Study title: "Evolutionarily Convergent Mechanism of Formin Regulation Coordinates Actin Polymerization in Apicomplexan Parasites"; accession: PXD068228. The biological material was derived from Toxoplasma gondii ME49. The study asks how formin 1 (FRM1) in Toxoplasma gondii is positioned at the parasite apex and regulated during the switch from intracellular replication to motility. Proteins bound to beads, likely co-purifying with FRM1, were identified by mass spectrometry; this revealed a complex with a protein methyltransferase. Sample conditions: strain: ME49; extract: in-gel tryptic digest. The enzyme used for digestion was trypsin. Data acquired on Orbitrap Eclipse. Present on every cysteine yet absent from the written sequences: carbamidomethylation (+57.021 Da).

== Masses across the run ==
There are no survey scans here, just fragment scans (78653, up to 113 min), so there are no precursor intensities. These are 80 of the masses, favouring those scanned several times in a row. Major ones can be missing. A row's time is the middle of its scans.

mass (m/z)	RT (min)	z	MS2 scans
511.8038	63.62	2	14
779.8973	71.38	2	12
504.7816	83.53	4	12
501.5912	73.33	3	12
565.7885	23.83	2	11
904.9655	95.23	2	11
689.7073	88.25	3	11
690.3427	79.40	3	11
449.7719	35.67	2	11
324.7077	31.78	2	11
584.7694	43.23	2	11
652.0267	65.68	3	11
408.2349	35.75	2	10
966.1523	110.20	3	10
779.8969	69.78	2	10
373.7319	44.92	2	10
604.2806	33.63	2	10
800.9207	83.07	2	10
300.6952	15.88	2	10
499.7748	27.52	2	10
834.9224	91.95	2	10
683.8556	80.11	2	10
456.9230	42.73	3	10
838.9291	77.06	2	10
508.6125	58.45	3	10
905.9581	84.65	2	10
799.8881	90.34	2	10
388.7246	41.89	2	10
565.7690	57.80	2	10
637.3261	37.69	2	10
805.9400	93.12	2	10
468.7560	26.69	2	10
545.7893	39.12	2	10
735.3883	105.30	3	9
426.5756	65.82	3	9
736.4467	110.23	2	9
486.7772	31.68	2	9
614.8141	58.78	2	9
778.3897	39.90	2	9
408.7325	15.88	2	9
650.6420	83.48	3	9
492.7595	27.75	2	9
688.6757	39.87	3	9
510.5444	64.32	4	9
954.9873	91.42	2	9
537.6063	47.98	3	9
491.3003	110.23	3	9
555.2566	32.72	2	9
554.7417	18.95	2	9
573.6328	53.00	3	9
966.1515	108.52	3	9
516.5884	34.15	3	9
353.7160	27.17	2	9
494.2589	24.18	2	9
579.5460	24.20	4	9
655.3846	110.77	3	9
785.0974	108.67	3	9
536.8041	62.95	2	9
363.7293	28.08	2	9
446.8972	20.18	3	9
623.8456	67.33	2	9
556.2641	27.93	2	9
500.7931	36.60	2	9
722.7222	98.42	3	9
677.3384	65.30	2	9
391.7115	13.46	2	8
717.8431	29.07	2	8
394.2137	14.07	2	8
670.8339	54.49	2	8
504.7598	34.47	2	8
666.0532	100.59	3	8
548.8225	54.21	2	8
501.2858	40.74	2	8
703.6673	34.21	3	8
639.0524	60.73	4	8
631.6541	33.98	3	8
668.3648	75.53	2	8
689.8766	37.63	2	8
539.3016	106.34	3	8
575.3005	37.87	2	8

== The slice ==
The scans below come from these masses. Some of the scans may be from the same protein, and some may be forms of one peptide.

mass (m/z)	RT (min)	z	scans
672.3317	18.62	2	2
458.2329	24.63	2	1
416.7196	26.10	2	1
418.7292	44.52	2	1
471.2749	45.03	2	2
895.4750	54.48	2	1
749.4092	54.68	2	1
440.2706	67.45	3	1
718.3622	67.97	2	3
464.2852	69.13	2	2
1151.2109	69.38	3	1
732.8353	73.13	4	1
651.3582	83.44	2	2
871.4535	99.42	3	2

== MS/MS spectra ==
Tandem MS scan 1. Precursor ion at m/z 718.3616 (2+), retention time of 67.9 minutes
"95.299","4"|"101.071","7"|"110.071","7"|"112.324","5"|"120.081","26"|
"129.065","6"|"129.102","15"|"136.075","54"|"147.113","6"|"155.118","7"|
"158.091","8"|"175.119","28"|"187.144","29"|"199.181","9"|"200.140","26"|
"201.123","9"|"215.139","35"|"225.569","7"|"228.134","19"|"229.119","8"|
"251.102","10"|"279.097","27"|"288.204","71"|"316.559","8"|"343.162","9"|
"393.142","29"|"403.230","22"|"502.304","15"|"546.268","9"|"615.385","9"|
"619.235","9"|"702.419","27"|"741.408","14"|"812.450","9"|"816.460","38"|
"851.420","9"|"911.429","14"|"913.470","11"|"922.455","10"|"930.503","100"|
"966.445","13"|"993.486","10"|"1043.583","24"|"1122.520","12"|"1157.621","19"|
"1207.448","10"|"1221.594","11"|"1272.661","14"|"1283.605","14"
Identified fragments: 136.075 imm(Y); 158.091 y1-17; 175.119 y1; 200.140 int(NL-28); 201.123 int(SL); 228.134 int(NL); 229.119 int(DL); 251.102 a2; 279.097 b2; 288.204 y2; 343.162 int(DNL); 393.142 b3; 403.230 y3; 502.304 y4; 615.385 y5; 702.419 y6; 816.460 y7; 913.470 y8-17; 930.503 y8; 1043.583 y9; 1157.621 y10; 1272.661 y11
Top hit: YDNLNNSLVDLR [near certain, 99%]
Protein: Transmembrane protein (TGME49_311210, S8EUS1)

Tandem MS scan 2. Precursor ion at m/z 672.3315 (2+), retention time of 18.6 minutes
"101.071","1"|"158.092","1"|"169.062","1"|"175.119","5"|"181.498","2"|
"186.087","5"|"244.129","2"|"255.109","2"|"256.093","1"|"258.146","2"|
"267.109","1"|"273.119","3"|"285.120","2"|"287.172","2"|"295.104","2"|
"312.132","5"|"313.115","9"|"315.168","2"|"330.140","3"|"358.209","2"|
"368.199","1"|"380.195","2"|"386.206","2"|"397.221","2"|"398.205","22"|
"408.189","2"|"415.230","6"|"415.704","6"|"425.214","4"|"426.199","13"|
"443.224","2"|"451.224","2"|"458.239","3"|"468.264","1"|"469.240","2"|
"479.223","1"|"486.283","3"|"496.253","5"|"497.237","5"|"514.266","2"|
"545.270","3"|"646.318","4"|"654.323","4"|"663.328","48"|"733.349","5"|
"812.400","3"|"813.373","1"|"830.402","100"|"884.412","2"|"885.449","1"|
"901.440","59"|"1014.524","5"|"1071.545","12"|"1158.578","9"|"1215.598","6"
Identified fragments: 101.071 a1; 158.092 a2; 169.062 b2-17; 175.119 y1; 186.087 b2; 255.109 b3-18; 256.093 b3-17; 258.146 int(SGI); 273.119 b3; 312.132 b4-18; 313.115 b4-17; 315.168 int(GSGI); 330.140 b4; 415.230 a5; 415.704 y8(2+); 425.214 b5-18; 426.199 b5-17; 443.224 b5; 451.224 y9(2+); 458.239 y4; 496.253 b6-18; 497.237 b6-17; 514.266 b6; 545.270 y5; 646.318 y6; 663.328 prec-18(2+); 733.349 y7; 812.400 y8-18; 813.373 y8-17; 830.402 y8; 884.412 y9-17; 901.440 y9; 1014.524 y10; 1071.545 y11; 1158.578 y12; 1215.598 y13
Top hit: QGSGIAPSTSGPER [near certain, 99%]
Protein: Transmembrane protein (TGME49_311210, S8EUS1)

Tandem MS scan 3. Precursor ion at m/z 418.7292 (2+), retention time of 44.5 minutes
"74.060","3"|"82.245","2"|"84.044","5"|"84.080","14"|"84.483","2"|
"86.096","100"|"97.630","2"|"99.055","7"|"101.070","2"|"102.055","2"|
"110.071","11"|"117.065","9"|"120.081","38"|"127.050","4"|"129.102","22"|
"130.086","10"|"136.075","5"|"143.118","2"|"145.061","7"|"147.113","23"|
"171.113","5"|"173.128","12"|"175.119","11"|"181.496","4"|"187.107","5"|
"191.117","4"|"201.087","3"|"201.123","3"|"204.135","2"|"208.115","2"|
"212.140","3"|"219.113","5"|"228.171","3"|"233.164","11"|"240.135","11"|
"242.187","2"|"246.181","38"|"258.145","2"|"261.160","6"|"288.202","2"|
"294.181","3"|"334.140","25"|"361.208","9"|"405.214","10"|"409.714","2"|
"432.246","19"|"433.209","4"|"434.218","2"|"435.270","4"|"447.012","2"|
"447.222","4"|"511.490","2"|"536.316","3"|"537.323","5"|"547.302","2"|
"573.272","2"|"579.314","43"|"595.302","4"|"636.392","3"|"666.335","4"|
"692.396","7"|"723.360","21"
Identified fragments: 84.080 imm(K-17); 86.096 imm(L/I); 117.065 a2; 120.081 imm(F); 127.050 b2-18; 129.102 y1-18; 130.086 y1-17; 145.061 b2; 147.113 y1; 173.128 int(SL-28); 191.117 int(FA-28); 201.123 int(SL); 208.115 y4-17(2+); 219.113 int(FA); 228.171 y2-18; 233.164 int(LF-28); 240.135 b3-18; 246.181 y2; 258.145 b3; 261.160 int(LF); 334.140 int(FAD); 361.208 y3; 405.214 b4; 432.246 y4; 433.209 int(FADV); 447.222 int(LFAD); 573.272 b6-18; 579.314 y5; 692.396 y6
Top hit: GSLFADVK [near certain, 99%]
Protein: Transmembrane protein (TGME49_311210, S8EUS1)

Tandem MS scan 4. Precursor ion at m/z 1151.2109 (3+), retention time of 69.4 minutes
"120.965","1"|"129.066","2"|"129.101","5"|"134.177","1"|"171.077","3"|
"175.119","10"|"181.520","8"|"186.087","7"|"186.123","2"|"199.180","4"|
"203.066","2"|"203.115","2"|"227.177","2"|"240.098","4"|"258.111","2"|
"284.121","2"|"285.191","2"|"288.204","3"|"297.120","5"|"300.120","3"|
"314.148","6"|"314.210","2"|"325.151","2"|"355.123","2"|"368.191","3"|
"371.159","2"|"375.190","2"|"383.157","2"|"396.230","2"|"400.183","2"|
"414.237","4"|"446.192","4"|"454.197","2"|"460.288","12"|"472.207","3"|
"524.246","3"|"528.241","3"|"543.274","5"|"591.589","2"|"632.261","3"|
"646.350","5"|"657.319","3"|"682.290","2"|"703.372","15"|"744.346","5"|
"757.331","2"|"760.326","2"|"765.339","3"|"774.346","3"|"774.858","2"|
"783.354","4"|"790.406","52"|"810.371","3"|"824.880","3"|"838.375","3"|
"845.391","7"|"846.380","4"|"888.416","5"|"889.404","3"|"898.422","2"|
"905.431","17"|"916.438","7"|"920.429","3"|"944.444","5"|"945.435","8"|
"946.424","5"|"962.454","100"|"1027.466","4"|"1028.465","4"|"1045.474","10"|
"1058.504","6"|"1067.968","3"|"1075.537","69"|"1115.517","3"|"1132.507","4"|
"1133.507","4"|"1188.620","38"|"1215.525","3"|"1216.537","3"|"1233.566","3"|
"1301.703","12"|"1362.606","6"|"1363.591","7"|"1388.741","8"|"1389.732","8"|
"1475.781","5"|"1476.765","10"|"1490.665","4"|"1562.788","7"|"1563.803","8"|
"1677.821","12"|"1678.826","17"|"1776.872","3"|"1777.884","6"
Identified fragments: 129.101 a2; 175.119 y1; 186.087 int(QG); 186.123 int(GK); 199.180 int(LL-28); 203.066 int(DS); 227.177 int(LL); 240.098 int(EQ-18); 258.111 int(EQ); 285.191 b3; 288.204 y2; 314.148 int(QGQ); 314.210 int(SLL); 375.190 int(SSSL); 396.230 b4-18; 400.183 int(GQVD); 414.237 b4; 460.288 y4; 543.274 b5; 646.350 y6; 657.319 b6; 703.372 y7; 744.346 b7; 765.339 b15-18(2+); 774.346 b15(2+); 790.406 y8; 838.375 b16(2+); 845.391 b8; 888.416 y9-17; 898.422 b9-18; 905.431 y9; 916.438 b9; 944.444 y10-18; 945.435 b18(2+); 962.454 y10; 1027.466 b10-18; 1028.465 b10-17; 1045.474 b10; 1058.504 y11-17; 1075.537 y11; 1132.507 b11; 1133.507 b11 13C; 1188.620 y12; 1215.525 b12-18; 1216.537 b12-17; 1233.566 b12; 1301.703 y13; 1362.606 b13; 1388.741 y14; 1475.781 y15; 1490.665 b14; 1562.788 y16; 1563.803 y16 13C; 1677.821 y17; 1678.826 y17 13C; 1776.872 y18; 1777.884 y18 13C
Top hit: VGKEENSTAESTEQGQVDSSSLLLGDSGGETALR [near certain, 99%]
Protein: Transmembrane protein (TGME49_311210, S8EUS1)

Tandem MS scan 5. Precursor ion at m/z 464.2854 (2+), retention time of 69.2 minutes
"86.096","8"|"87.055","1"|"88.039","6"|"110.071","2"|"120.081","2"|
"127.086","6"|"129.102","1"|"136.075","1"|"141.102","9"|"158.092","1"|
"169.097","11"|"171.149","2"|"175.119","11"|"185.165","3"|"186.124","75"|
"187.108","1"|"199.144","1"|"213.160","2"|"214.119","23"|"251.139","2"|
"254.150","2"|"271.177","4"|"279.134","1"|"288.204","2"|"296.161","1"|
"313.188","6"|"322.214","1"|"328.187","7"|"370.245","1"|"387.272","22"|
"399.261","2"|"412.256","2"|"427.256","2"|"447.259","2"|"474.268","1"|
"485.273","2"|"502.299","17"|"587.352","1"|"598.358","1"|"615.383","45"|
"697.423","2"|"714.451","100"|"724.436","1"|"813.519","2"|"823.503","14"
Identified fragments: 86.096 imm(L/I); 87.055 a1; 88.039 imm(D); 158.092 y1-17; 171.149 int(VV-28); 175.119 y1; 185.165 int(VL-28); 186.124 a2; 199.144 int(VV); 213.160 int(VL); 214.119 b2; 271.177 y2-17; 288.204 y2; 296.161 b3-17; 313.188 b3; 328.187 int(VLD); 370.245 y3-17; 387.272 y3; 427.256 int(VVLD); 485.273 y4-17; 502.299 y4; 598.358 y5-17; 615.383 y5; 697.423 y6-17; 714.451 y6; 813.519 y7
Top hit: NVVLDVLR [near certain, 99%]
Protein: Transmembrane protein (TGME49_311210, S8EUS1)

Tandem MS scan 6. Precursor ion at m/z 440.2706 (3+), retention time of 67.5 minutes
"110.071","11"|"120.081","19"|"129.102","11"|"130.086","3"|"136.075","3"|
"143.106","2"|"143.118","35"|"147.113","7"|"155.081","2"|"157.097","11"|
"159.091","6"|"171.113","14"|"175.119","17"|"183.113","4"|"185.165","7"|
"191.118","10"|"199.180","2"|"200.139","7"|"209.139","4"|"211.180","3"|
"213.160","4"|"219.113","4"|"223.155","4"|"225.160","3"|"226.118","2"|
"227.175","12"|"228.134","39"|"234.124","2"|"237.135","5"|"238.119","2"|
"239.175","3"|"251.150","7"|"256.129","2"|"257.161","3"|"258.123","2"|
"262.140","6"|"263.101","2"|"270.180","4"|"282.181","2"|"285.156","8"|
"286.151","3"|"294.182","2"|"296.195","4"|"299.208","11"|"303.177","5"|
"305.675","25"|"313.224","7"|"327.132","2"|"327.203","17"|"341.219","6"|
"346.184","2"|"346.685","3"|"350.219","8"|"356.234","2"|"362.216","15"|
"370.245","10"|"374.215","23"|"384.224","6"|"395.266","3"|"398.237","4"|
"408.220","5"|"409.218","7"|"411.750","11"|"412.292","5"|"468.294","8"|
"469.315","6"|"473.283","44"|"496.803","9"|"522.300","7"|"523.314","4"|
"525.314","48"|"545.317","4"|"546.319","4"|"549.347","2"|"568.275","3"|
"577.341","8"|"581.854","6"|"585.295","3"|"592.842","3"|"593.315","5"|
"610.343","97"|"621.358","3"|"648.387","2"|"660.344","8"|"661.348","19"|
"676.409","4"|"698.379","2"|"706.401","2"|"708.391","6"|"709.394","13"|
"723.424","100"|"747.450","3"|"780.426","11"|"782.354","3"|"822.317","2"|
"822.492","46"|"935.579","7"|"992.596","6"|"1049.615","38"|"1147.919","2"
Identified fragments: 110.071 imm(H); 129.102 a2; 143.118 int(GI-28); 157.097 b2; 171.113 int(GI); 175.119 y1; 185.165 int(LV-28); 209.139 int(HV-28); 213.160 int(LV); 223.155 int(LH-28); 228.134 int(GIG); 237.135 int(HV); 251.150 int(LH); 270.180 b3; 285.156 int(GIGG); 286.151 y2-17; 299.208 a4; 303.177 y2; 305.675 y5(2+); 327.203 b4; 341.219 int(IGGL); 350.219 int(VLH); 362.216 y6(2+); 374.215 y3; 384.224 b5; 411.750 y7(2+); 468.294 y8(2+); 473.283 y4; 496.803 y9(2+); 525.314 y10(2+); 581.854 y11(2+); 593.315 y5-17; 610.343 y5; 706.401 y6-17; 723.424 y6; 822.492 y7; 935.579 y8; 992.596 y9; 1049.615 y10
Top hit: VGIGGLVLHVAQR [near certain, 99%]
Protein: Transmembrane protein (TGME49_311210, S8EUS1)

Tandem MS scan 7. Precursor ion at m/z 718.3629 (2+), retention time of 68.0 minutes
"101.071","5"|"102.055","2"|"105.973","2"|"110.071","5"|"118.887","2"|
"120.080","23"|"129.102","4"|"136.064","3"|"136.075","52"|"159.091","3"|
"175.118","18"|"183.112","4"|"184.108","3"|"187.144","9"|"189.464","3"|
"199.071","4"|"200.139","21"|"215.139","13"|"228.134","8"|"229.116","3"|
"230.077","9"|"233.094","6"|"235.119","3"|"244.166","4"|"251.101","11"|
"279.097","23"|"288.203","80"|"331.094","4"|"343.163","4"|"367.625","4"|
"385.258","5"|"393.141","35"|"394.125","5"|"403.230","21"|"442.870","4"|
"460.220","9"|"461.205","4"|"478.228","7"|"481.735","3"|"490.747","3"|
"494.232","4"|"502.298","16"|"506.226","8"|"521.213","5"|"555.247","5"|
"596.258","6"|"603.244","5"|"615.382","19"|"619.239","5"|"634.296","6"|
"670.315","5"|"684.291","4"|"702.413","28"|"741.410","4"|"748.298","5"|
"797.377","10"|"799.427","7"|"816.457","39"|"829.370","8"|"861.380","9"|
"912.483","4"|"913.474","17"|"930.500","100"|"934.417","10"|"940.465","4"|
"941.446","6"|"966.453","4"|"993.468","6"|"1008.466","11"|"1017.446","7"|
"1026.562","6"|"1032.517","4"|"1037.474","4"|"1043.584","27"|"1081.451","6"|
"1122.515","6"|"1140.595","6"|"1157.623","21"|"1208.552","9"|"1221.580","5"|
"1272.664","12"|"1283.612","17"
Same precursor as scan 1 and at about the same time. The peaks in common include scan 1's y4, y5, y6, y7, y8, y9, y10 and y11.
Identified fragments: 136.075 imm(Y); 175.118 y1; 200.139 int(NL-28); 228.134 int(NL); 229.116 int(DL); 230.077 int(DN); 251.101 a2; 279.097 b2; 288.203 y2; 343.163 int(DNL); 393.141 b3; 403.230 y3; 478.228 a4; 502.298 y4; 506.226 b4; 603.244 b5-17; 615.382 y5; 702.413 y6; 799.427 y7-17; 816.457 y7; 912.483 y8-18; 913.474 y8-17; 930.500 y8; 934.417 b8; 1026.562 y9-17; 1043.584 y9; 1140.595 y10-17; 1157.623 y10; 1272.664 y11
Top hit: YDNLNNSLVDLR [near certain, 99%]
Protein: Transmembrane protein (TGME49_311210, S8EUS1)

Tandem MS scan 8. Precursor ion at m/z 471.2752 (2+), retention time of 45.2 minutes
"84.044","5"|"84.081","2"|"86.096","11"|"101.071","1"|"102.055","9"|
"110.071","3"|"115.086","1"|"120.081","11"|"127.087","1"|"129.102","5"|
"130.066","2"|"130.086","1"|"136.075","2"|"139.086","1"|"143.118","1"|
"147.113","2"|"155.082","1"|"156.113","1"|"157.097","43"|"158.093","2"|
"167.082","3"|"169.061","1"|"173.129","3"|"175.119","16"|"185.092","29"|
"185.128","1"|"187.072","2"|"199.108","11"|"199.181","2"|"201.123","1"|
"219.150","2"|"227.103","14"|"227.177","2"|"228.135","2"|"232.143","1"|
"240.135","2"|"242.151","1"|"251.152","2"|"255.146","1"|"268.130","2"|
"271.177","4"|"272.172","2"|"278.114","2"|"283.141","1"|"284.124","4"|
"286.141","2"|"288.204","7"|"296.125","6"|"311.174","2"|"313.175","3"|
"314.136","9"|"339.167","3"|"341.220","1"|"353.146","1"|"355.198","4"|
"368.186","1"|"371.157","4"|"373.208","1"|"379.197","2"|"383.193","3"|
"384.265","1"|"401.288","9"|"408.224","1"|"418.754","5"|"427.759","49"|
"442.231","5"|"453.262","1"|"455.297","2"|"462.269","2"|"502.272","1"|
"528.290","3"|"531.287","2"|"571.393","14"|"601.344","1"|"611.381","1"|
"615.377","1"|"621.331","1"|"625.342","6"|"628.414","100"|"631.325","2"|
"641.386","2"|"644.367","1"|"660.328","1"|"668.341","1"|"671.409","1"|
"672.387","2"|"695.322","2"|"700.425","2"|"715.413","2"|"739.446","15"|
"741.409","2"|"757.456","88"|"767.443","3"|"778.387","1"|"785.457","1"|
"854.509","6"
Identified fragments: 84.044 imm(E-18); 86.096 imm(L/I); 102.055 imm(E); 157.097 a2; 158.093 y1-17; 167.082 b2-18; 169.061 int(EG-18); 175.119 y1; 185.092 b2; 185.128 int(AL); 187.072 int(EG); 199.108 int(PE-28); 199.181 int(LL-28); 227.103 int(PE); 227.177 int(LL); 228.135 int(GVA); 271.177 y2-17; 284.124 int(PEG); 286.141 a3; 288.204 y2; 296.125 b3-18; 314.136 b3; 341.220 int(GVAL); 353.146 b4-18; 371.157 b4; 383.193 int(PEGV); 384.265 y3-17; 401.288 y3; 418.754 y8-18(2+); 427.759 y8(2+); 455.297 y4-17; 462.269 prec-18(2+); 571.393 y5; 628.414 y6; 739.446 y7-18; 757.456 y7; 854.509 y8
Top hit: SPEGVALLR [near certain, 99%]
Protein: Transmembrane protein (TGME49_311210, S8EUS1)

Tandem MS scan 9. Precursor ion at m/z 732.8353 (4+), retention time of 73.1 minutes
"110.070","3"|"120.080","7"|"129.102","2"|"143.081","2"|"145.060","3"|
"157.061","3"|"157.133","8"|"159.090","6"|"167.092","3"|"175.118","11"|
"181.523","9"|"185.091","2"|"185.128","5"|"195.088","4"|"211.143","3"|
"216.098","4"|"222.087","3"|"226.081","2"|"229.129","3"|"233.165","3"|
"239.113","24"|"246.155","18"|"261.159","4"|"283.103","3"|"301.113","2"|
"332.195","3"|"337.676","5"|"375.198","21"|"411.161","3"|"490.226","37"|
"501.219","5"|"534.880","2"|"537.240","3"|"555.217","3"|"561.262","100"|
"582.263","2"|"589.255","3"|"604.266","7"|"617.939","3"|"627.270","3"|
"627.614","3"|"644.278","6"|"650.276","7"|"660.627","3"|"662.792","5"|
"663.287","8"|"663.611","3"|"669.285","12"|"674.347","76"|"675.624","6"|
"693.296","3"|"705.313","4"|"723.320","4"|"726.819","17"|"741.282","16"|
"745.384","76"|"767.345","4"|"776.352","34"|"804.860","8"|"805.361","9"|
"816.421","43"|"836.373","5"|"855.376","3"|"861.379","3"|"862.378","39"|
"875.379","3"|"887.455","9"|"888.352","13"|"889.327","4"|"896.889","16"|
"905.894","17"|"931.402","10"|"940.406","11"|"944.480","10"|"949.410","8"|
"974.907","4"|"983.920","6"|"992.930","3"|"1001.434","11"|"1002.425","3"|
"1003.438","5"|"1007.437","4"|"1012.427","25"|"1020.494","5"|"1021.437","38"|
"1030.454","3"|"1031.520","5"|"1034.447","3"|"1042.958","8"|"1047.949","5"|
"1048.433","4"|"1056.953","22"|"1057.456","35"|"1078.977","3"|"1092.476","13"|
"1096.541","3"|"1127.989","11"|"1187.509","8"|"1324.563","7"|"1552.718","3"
Identified fragments: 110.070 imm(H); 120.080 imm(F); 143.081 int(AA); 145.060 int(GS); 157.133 int(AL-28); 159.090 imm(W); 167.092 int(HG-28); 175.118 y1; 185.128 int(AL); 195.088 int(HG); 216.098 int(SGA); 229.129 y2-17; 233.165 int(FL-28); 239.113 b2; 246.155 y2; 261.159 int(FL); 337.676 y6(2+); 375.198 y3; 411.161 b4; 490.226 y4; 501.219 b10(2+); 555.217 b6; 561.262 y5; 604.266 b17(3+); 662.792 b12(2+); 674.347 y6; 726.819 b13(2+); 741.282 b8; 745.384 y7; 767.345 b14-18(2+); 776.352 b14(2+); 804.860 b15(2+); 805.361 b15(2+) 13C; 816.421 y8; 862.378 b16(2+); 887.455 y9; 888.352 b9; 896.889 b17-18(2+); 905.894 b17(2+); 940.406 b18-18(2+); 944.480 y10; 949.410 b18(2+); 983.920 b19-18(2+); 992.930 b19(2+); 1001.434 b10; 1012.427 b20-18(2+); 1021.437 b20(2+); 1031.520 y11; 1047.949 b21-18(2+); 1048.433 b21-17(2+); 1056.953 b21(2+); 1057.456 b21(2+) 13C; 1092.476 b22(2+); 1127.989 b23(2+); 1187.509 b11; 1324.563 b12
Top hit: THGDGSGEFLWHQVGDSSSGAAALADEAR [near certain, 99%]
Protein: Transmembrane protein (TGME49_311210, S8EUS1)

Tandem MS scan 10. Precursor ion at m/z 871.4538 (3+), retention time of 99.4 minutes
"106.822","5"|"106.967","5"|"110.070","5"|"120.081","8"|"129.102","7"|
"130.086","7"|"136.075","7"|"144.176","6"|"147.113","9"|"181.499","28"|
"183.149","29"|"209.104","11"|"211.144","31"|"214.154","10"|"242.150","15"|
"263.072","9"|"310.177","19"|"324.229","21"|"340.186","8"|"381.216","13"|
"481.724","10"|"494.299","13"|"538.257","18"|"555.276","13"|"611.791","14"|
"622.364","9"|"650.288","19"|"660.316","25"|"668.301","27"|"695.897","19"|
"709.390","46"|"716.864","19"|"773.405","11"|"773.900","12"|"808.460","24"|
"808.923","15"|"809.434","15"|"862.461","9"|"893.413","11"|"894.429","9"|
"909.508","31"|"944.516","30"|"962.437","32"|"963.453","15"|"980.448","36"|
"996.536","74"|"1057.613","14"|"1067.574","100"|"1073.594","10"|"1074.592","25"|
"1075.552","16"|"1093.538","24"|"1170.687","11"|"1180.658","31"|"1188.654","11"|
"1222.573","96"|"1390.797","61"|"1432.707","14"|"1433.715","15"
Identified fragments: 110.070 imm(H); 129.102 y1-18; 130.086 y1-17; 136.075 imm(Y); 147.113 y1; 183.149 int(PL-28); 209.104 b2; 211.144 int(PL); 214.154 int(QL-28); 242.150 int(QL); 310.177 y2; 324.229 int(PLL); 340.186 int(LEP); 381.216 y3; 481.724 b11-18(2+); 494.299 y4; 538.257 b12-18(2+); 555.276 int(PAGSLE); 611.791 b13(2+); 622.364 y5; 650.288 b7-18; 660.316 b14(2+); 668.301 b7; 695.897 y13(2+); 709.390 y6; 716.864 b15(2+); 773.405 b16(2+); 773.900 b16(2+) 13C; 808.460 y7; 808.923 b17(2+); 893.413 b10; 909.508 y8; 962.437 b11-18; 980.448 b11; 996.536 y9; 1067.574 y10; 1093.538 b12; 1180.658 y11; 1222.573 b13; 1390.797 y13; 1432.707 b15; 1433.715 b15 13C
Top hit: AHTSPSSPAGSLEPLLASTVSQLAYK [near certain, 99%]
Protein: Transmembrane protein (TGME49_311210, S8EUS1)

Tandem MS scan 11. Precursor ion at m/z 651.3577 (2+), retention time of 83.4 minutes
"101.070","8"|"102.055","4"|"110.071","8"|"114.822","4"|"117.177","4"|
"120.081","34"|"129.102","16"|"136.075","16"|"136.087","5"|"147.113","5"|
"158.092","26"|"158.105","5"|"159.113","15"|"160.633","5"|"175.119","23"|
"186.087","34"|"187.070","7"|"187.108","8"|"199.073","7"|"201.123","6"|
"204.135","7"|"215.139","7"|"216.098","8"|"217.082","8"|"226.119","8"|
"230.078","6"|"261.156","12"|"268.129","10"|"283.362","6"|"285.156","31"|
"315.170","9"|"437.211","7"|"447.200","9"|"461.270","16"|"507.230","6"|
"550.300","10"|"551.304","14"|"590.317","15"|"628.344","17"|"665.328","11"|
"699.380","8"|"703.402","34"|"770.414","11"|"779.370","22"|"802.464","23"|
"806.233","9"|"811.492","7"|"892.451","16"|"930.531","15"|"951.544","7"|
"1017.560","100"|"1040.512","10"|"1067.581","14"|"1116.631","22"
Identified fragments: 101.070 imm(Q); 102.055 imm(E); 129.102 y1-18; 147.113 y1; 158.092 a2; 186.087 b2; 187.108 y2-17; 199.073 int(ES-18); 201.123 int(SL); 204.135 y2; 216.098 int(SQ); 217.082 int(ES); 261.156 y3; 268.129 b3-17; 285.156 b3; 461.270 y5; 550.300 y11-17(2+); 590.317 y6; 703.402 y7; 802.464 y8; 930.531 y9; 1017.560 y10; 1116.631 y11
Top hit: NAVSQVLESLGGK [near certain, 99%]
Protein: Transmembrane protein (TGME49_311210, S8EUS1)

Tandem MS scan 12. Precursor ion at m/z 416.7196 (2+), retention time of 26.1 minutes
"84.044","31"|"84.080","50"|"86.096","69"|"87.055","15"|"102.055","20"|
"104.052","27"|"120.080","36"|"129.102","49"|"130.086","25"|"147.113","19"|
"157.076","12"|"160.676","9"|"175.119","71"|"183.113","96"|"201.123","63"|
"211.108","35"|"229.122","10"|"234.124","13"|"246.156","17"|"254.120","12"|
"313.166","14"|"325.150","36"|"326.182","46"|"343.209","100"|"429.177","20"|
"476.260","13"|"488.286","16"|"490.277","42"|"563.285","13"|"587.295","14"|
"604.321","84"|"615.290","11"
Identified fragments: 84.044 imm(E-18); 87.055 imm(N); 102.055 a1; 120.080 imm(F); 175.119 y1; 201.123 a2; 211.108 b2-18; 246.156 y2; 325.150 b3-18; 326.182 y3-17; 343.209 y3; 490.277 y4; 587.295 y5-17; 604.321 y5
Top hit: EVNFPAR [near certain, 99%]
Protein: Transmembrane protein (TGME49_311210, S8EUS1)

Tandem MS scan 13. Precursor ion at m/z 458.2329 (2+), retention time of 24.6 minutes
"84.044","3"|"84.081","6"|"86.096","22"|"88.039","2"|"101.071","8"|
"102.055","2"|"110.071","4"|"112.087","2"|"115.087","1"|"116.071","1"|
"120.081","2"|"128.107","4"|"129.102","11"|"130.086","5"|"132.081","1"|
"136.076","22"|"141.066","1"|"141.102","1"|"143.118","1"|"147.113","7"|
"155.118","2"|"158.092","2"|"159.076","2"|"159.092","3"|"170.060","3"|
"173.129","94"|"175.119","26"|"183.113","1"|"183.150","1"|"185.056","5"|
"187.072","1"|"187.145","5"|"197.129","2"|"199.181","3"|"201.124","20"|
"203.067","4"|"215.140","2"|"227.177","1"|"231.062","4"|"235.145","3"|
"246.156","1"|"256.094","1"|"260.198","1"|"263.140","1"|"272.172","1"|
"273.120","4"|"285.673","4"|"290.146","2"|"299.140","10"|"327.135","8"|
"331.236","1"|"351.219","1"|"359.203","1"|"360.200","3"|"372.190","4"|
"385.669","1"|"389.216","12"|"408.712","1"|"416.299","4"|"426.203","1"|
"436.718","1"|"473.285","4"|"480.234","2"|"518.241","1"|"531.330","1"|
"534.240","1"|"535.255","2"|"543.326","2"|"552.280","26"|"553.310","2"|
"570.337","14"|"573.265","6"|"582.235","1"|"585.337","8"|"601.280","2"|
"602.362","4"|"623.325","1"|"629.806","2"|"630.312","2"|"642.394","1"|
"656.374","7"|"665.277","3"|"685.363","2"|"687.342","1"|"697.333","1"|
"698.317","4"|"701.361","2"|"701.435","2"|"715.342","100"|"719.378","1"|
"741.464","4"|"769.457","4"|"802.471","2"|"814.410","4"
Identified fragments: 88.039 imm(D); 112.087 imm(R-17); 136.076 imm(Y); 158.092 y1-17; 173.129 a2; 175.119 y1; 183.113 b2-18; 201.124 b2; 235.145 int(VY-28); 263.140 int(VY); 273.120 y2-17; 290.146 y2; 299.140 int(YY-28); 327.135 int(YY); 372.190 y3-17; 389.216 y3; 426.203 int(VYY); 535.255 y4-17; 552.280 y4; 697.333 y5-18; 698.317 y5-17; 715.342 y5; 814.410 y6
Top hit: TVYYVDR [near certain, 99%]
Protein: Transmembrane protein (TGME49_311210, S8EUS1)

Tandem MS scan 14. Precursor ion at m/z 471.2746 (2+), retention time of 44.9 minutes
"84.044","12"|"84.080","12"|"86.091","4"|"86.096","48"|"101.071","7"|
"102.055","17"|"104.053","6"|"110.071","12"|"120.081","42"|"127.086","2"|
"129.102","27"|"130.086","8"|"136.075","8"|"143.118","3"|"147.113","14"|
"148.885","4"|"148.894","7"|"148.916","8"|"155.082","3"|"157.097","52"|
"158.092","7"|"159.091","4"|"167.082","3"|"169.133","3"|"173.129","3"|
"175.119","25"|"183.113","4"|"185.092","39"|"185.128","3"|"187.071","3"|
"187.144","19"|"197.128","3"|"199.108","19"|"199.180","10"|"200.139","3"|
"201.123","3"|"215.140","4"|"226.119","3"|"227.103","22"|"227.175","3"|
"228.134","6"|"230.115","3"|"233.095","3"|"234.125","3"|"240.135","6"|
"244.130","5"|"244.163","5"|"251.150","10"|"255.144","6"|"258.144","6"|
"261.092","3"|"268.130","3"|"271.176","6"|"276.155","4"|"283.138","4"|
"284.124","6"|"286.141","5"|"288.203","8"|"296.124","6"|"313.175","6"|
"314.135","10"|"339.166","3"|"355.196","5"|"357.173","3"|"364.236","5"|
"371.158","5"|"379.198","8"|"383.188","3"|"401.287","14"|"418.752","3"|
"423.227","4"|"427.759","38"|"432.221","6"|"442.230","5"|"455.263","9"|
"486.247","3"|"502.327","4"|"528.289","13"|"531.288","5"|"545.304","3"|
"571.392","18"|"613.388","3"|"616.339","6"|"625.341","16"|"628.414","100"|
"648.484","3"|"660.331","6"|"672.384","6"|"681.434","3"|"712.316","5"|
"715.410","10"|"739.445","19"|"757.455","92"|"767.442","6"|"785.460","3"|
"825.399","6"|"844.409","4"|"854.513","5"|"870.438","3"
Same precursor as scan 8 and at about the same time. Shared peaks include that scan's y1, y2, y3, y5, y6, y7, y8 and y8(2+).
Identified fragments: 84.044 imm(E-18); 86.096 imm(L/I); 102.055 imm(E); 157.097 a2; 158.092 y1-17; 167.082 b2-18; 175.119 y1; 185.092 b2; 185.128 int(AL); 187.071 int(EG); 199.108 int(PE-28); 199.180 int(LL-28); 227.103 int(PE); 227.175 int(LL); 228.134 int(GVA); 271.176 y2-17; 284.124 int(PEG); 286.141 a3; 288.203 y2; 296.124 b3-18; 314.135 b3; 371.158 b4; 401.287 y3; 418.752 y8-18(2+); 427.759 y8(2+); 571.392 y5; 628.414 y6; 739.445 y7-18; 757.455 y7; 854.513 y8
Top hit: SPEGVALLR [near certain, 99%]
Protein: Transmembrane protein (TGME49_311210, S8EUS1)

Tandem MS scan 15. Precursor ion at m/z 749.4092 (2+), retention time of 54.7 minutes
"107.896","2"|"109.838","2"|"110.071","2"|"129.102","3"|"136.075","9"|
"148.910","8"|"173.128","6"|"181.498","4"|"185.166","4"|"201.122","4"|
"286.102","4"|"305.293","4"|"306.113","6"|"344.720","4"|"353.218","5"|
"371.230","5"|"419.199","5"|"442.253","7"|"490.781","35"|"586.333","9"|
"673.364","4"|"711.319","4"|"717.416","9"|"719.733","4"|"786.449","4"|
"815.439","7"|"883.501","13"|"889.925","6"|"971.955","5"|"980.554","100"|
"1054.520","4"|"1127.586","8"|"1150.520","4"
Identified fragments: 173.128 int(LS-28); 185.166 a2; 201.122 int(LS); 306.113 int(SAM(+15.99)); 353.218 b4-18; 371.230 b4; 419.199 int(LSAM(+15.99)); 442.253 y8(2+); 490.781 y9(2+); 586.333 y5; 673.364 y6; 786.449 y7; 883.501 y8; 980.554 y9; 1127.586 y10
Top hit: VLSAM(+15.99)PPLSPQVSR [very likely, 90%]
Protein: Transmembrane protein (TGME49_311210, S8EUS1)

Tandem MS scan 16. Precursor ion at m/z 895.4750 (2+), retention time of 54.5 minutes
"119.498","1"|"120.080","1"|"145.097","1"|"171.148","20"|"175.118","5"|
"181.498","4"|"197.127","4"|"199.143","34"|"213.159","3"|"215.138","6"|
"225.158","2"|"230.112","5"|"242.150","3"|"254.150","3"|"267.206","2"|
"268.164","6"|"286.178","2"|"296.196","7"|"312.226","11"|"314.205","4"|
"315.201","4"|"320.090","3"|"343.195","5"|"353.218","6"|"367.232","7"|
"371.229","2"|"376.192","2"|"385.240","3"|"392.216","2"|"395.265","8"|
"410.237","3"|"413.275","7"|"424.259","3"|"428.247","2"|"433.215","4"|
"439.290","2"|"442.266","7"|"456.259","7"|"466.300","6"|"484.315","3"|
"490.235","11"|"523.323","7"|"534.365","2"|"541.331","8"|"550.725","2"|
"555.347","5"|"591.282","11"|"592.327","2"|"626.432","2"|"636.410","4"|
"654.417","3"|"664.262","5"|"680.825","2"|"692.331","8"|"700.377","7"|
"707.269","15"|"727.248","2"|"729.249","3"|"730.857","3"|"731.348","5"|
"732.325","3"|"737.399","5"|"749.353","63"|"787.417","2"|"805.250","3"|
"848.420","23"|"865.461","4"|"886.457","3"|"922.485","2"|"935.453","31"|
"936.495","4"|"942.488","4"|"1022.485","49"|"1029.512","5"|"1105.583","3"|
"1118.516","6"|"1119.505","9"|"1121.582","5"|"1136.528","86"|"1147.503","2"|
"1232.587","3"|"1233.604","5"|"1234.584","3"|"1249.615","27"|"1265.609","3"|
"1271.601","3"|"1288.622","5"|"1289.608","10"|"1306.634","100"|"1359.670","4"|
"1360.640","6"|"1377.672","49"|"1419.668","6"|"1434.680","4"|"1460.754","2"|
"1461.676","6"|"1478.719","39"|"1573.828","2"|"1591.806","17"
Identified fragments: 171.148 a2; 175.118 y1; 197.127 int(LT-18); 199.143 b2; 213.159 int(VL); 215.138 int(LT); 230.112 int(TAG); 242.150 int(AGL); 268.164 int(LTA-18); 286.178 int(LTA); 296.196 int(VLT-18); 312.226 b3; 314.205 int(VLT); 343.195 int(LTAG); 376.192 y3; 395.265 b4-18; 413.275 b4; 433.215 y4; 466.300 b5-18; 484.315 b5; 490.235 y5; 523.323 b6-18; 541.331 b6; 591.282 y6; 636.410 b7-18; 654.417 b7; 680.825 y15-17(2+); 692.331 y7; 730.857 y16-18(2+); 731.348 y8-18; 732.325 y8-17; 749.353 y8; 848.420 y9; 935.453 y10; 1022.485 y11; 1118.516 y12-18; 1119.505 y12-17; 1136.528 y12; 1232.587 y13-17; 1249.615 y13; 1288.622 y14-18; 1289.608 y14-17; 1306.634 y14; 1359.670 y15-18; 1360.640 y15-17; 1377.672 y15; 1461.676 y16-17; 1478.719 y16; 1591.806 y17
Top hit: VVLTAGLNSSVGTTGGSNR [near certain, 99%]
Protein: Transmembrane protein (TGME49_311210, S8EUS1)
Likely interfering peptide: RPGANAGLQGSQQGEGFSGNAPFPPSR (3+, m/z 895.43): 456.259 y4; 700.377 y6; 737.399 b8; 865.461 b9; 922.485 b10; 1029.512 y10; 1233.604 y12; 1419.668 y14

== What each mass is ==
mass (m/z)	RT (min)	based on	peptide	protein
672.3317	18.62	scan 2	QGSGIAPSTSGPER	Transmembrane protein (S8EUS1)
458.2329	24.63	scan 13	TVYYVDR	Transmembrane protein (S8EUS1)
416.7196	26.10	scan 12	EVNFPAR	Transmembrane protein (S8EUS1)
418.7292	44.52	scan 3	GSLFADVK	Transmembrane protein (S8EUS1)
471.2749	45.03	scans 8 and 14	SPEGVALLR	Transmembrane protein (S8EUS1)
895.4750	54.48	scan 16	VVLTAGLNSSVGTTGGSNR	Transmembrane protein (S8EUS1)
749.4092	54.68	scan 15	VLSAM(+15.99)PPLSPQVSR	Transmembrane protein (S8EUS1)
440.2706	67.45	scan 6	VGIGGLVLHVAQR	Transmembrane protein (S8EUS1)
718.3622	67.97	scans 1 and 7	YDNLNNSLVDLR	Transmembrane protein (S8EUS1)
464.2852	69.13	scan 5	NVVLDVLR	Transmembrane protein (S8EUS1)
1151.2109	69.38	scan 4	VGKEENSTAESTEQGQVDSSSLLLGDSGGETALR	Transmembrane protein (S8EUS1)
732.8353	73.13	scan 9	THGDGSGEFLWHQVGDSSSGAAALADEAR	Transmembrane protein (S8EUS1)
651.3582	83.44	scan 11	NAVSQVLESLGGK	Transmembrane protein (S8EUS1)
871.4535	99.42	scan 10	AHTSPSSPAGSLEPLLASTVSQLAYK	Transmembrane protein (S8EUS1)

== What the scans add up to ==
- Scans 1, 2, 3, 4, 5, 6, 7, 8, 9, 10, 11, 12, 13, 14, 15 and 16: 14 peptides of Transmembrane protein (TGME49_311210, S8EUS1). These scans cover residues 744-782, 788-794, 796-804, 827-860, 892-898, 915-922, 933-946, 983-1011, 1069-1087, 1094-1105, 1158-1178 and 1335-1348 of its 1818 residues.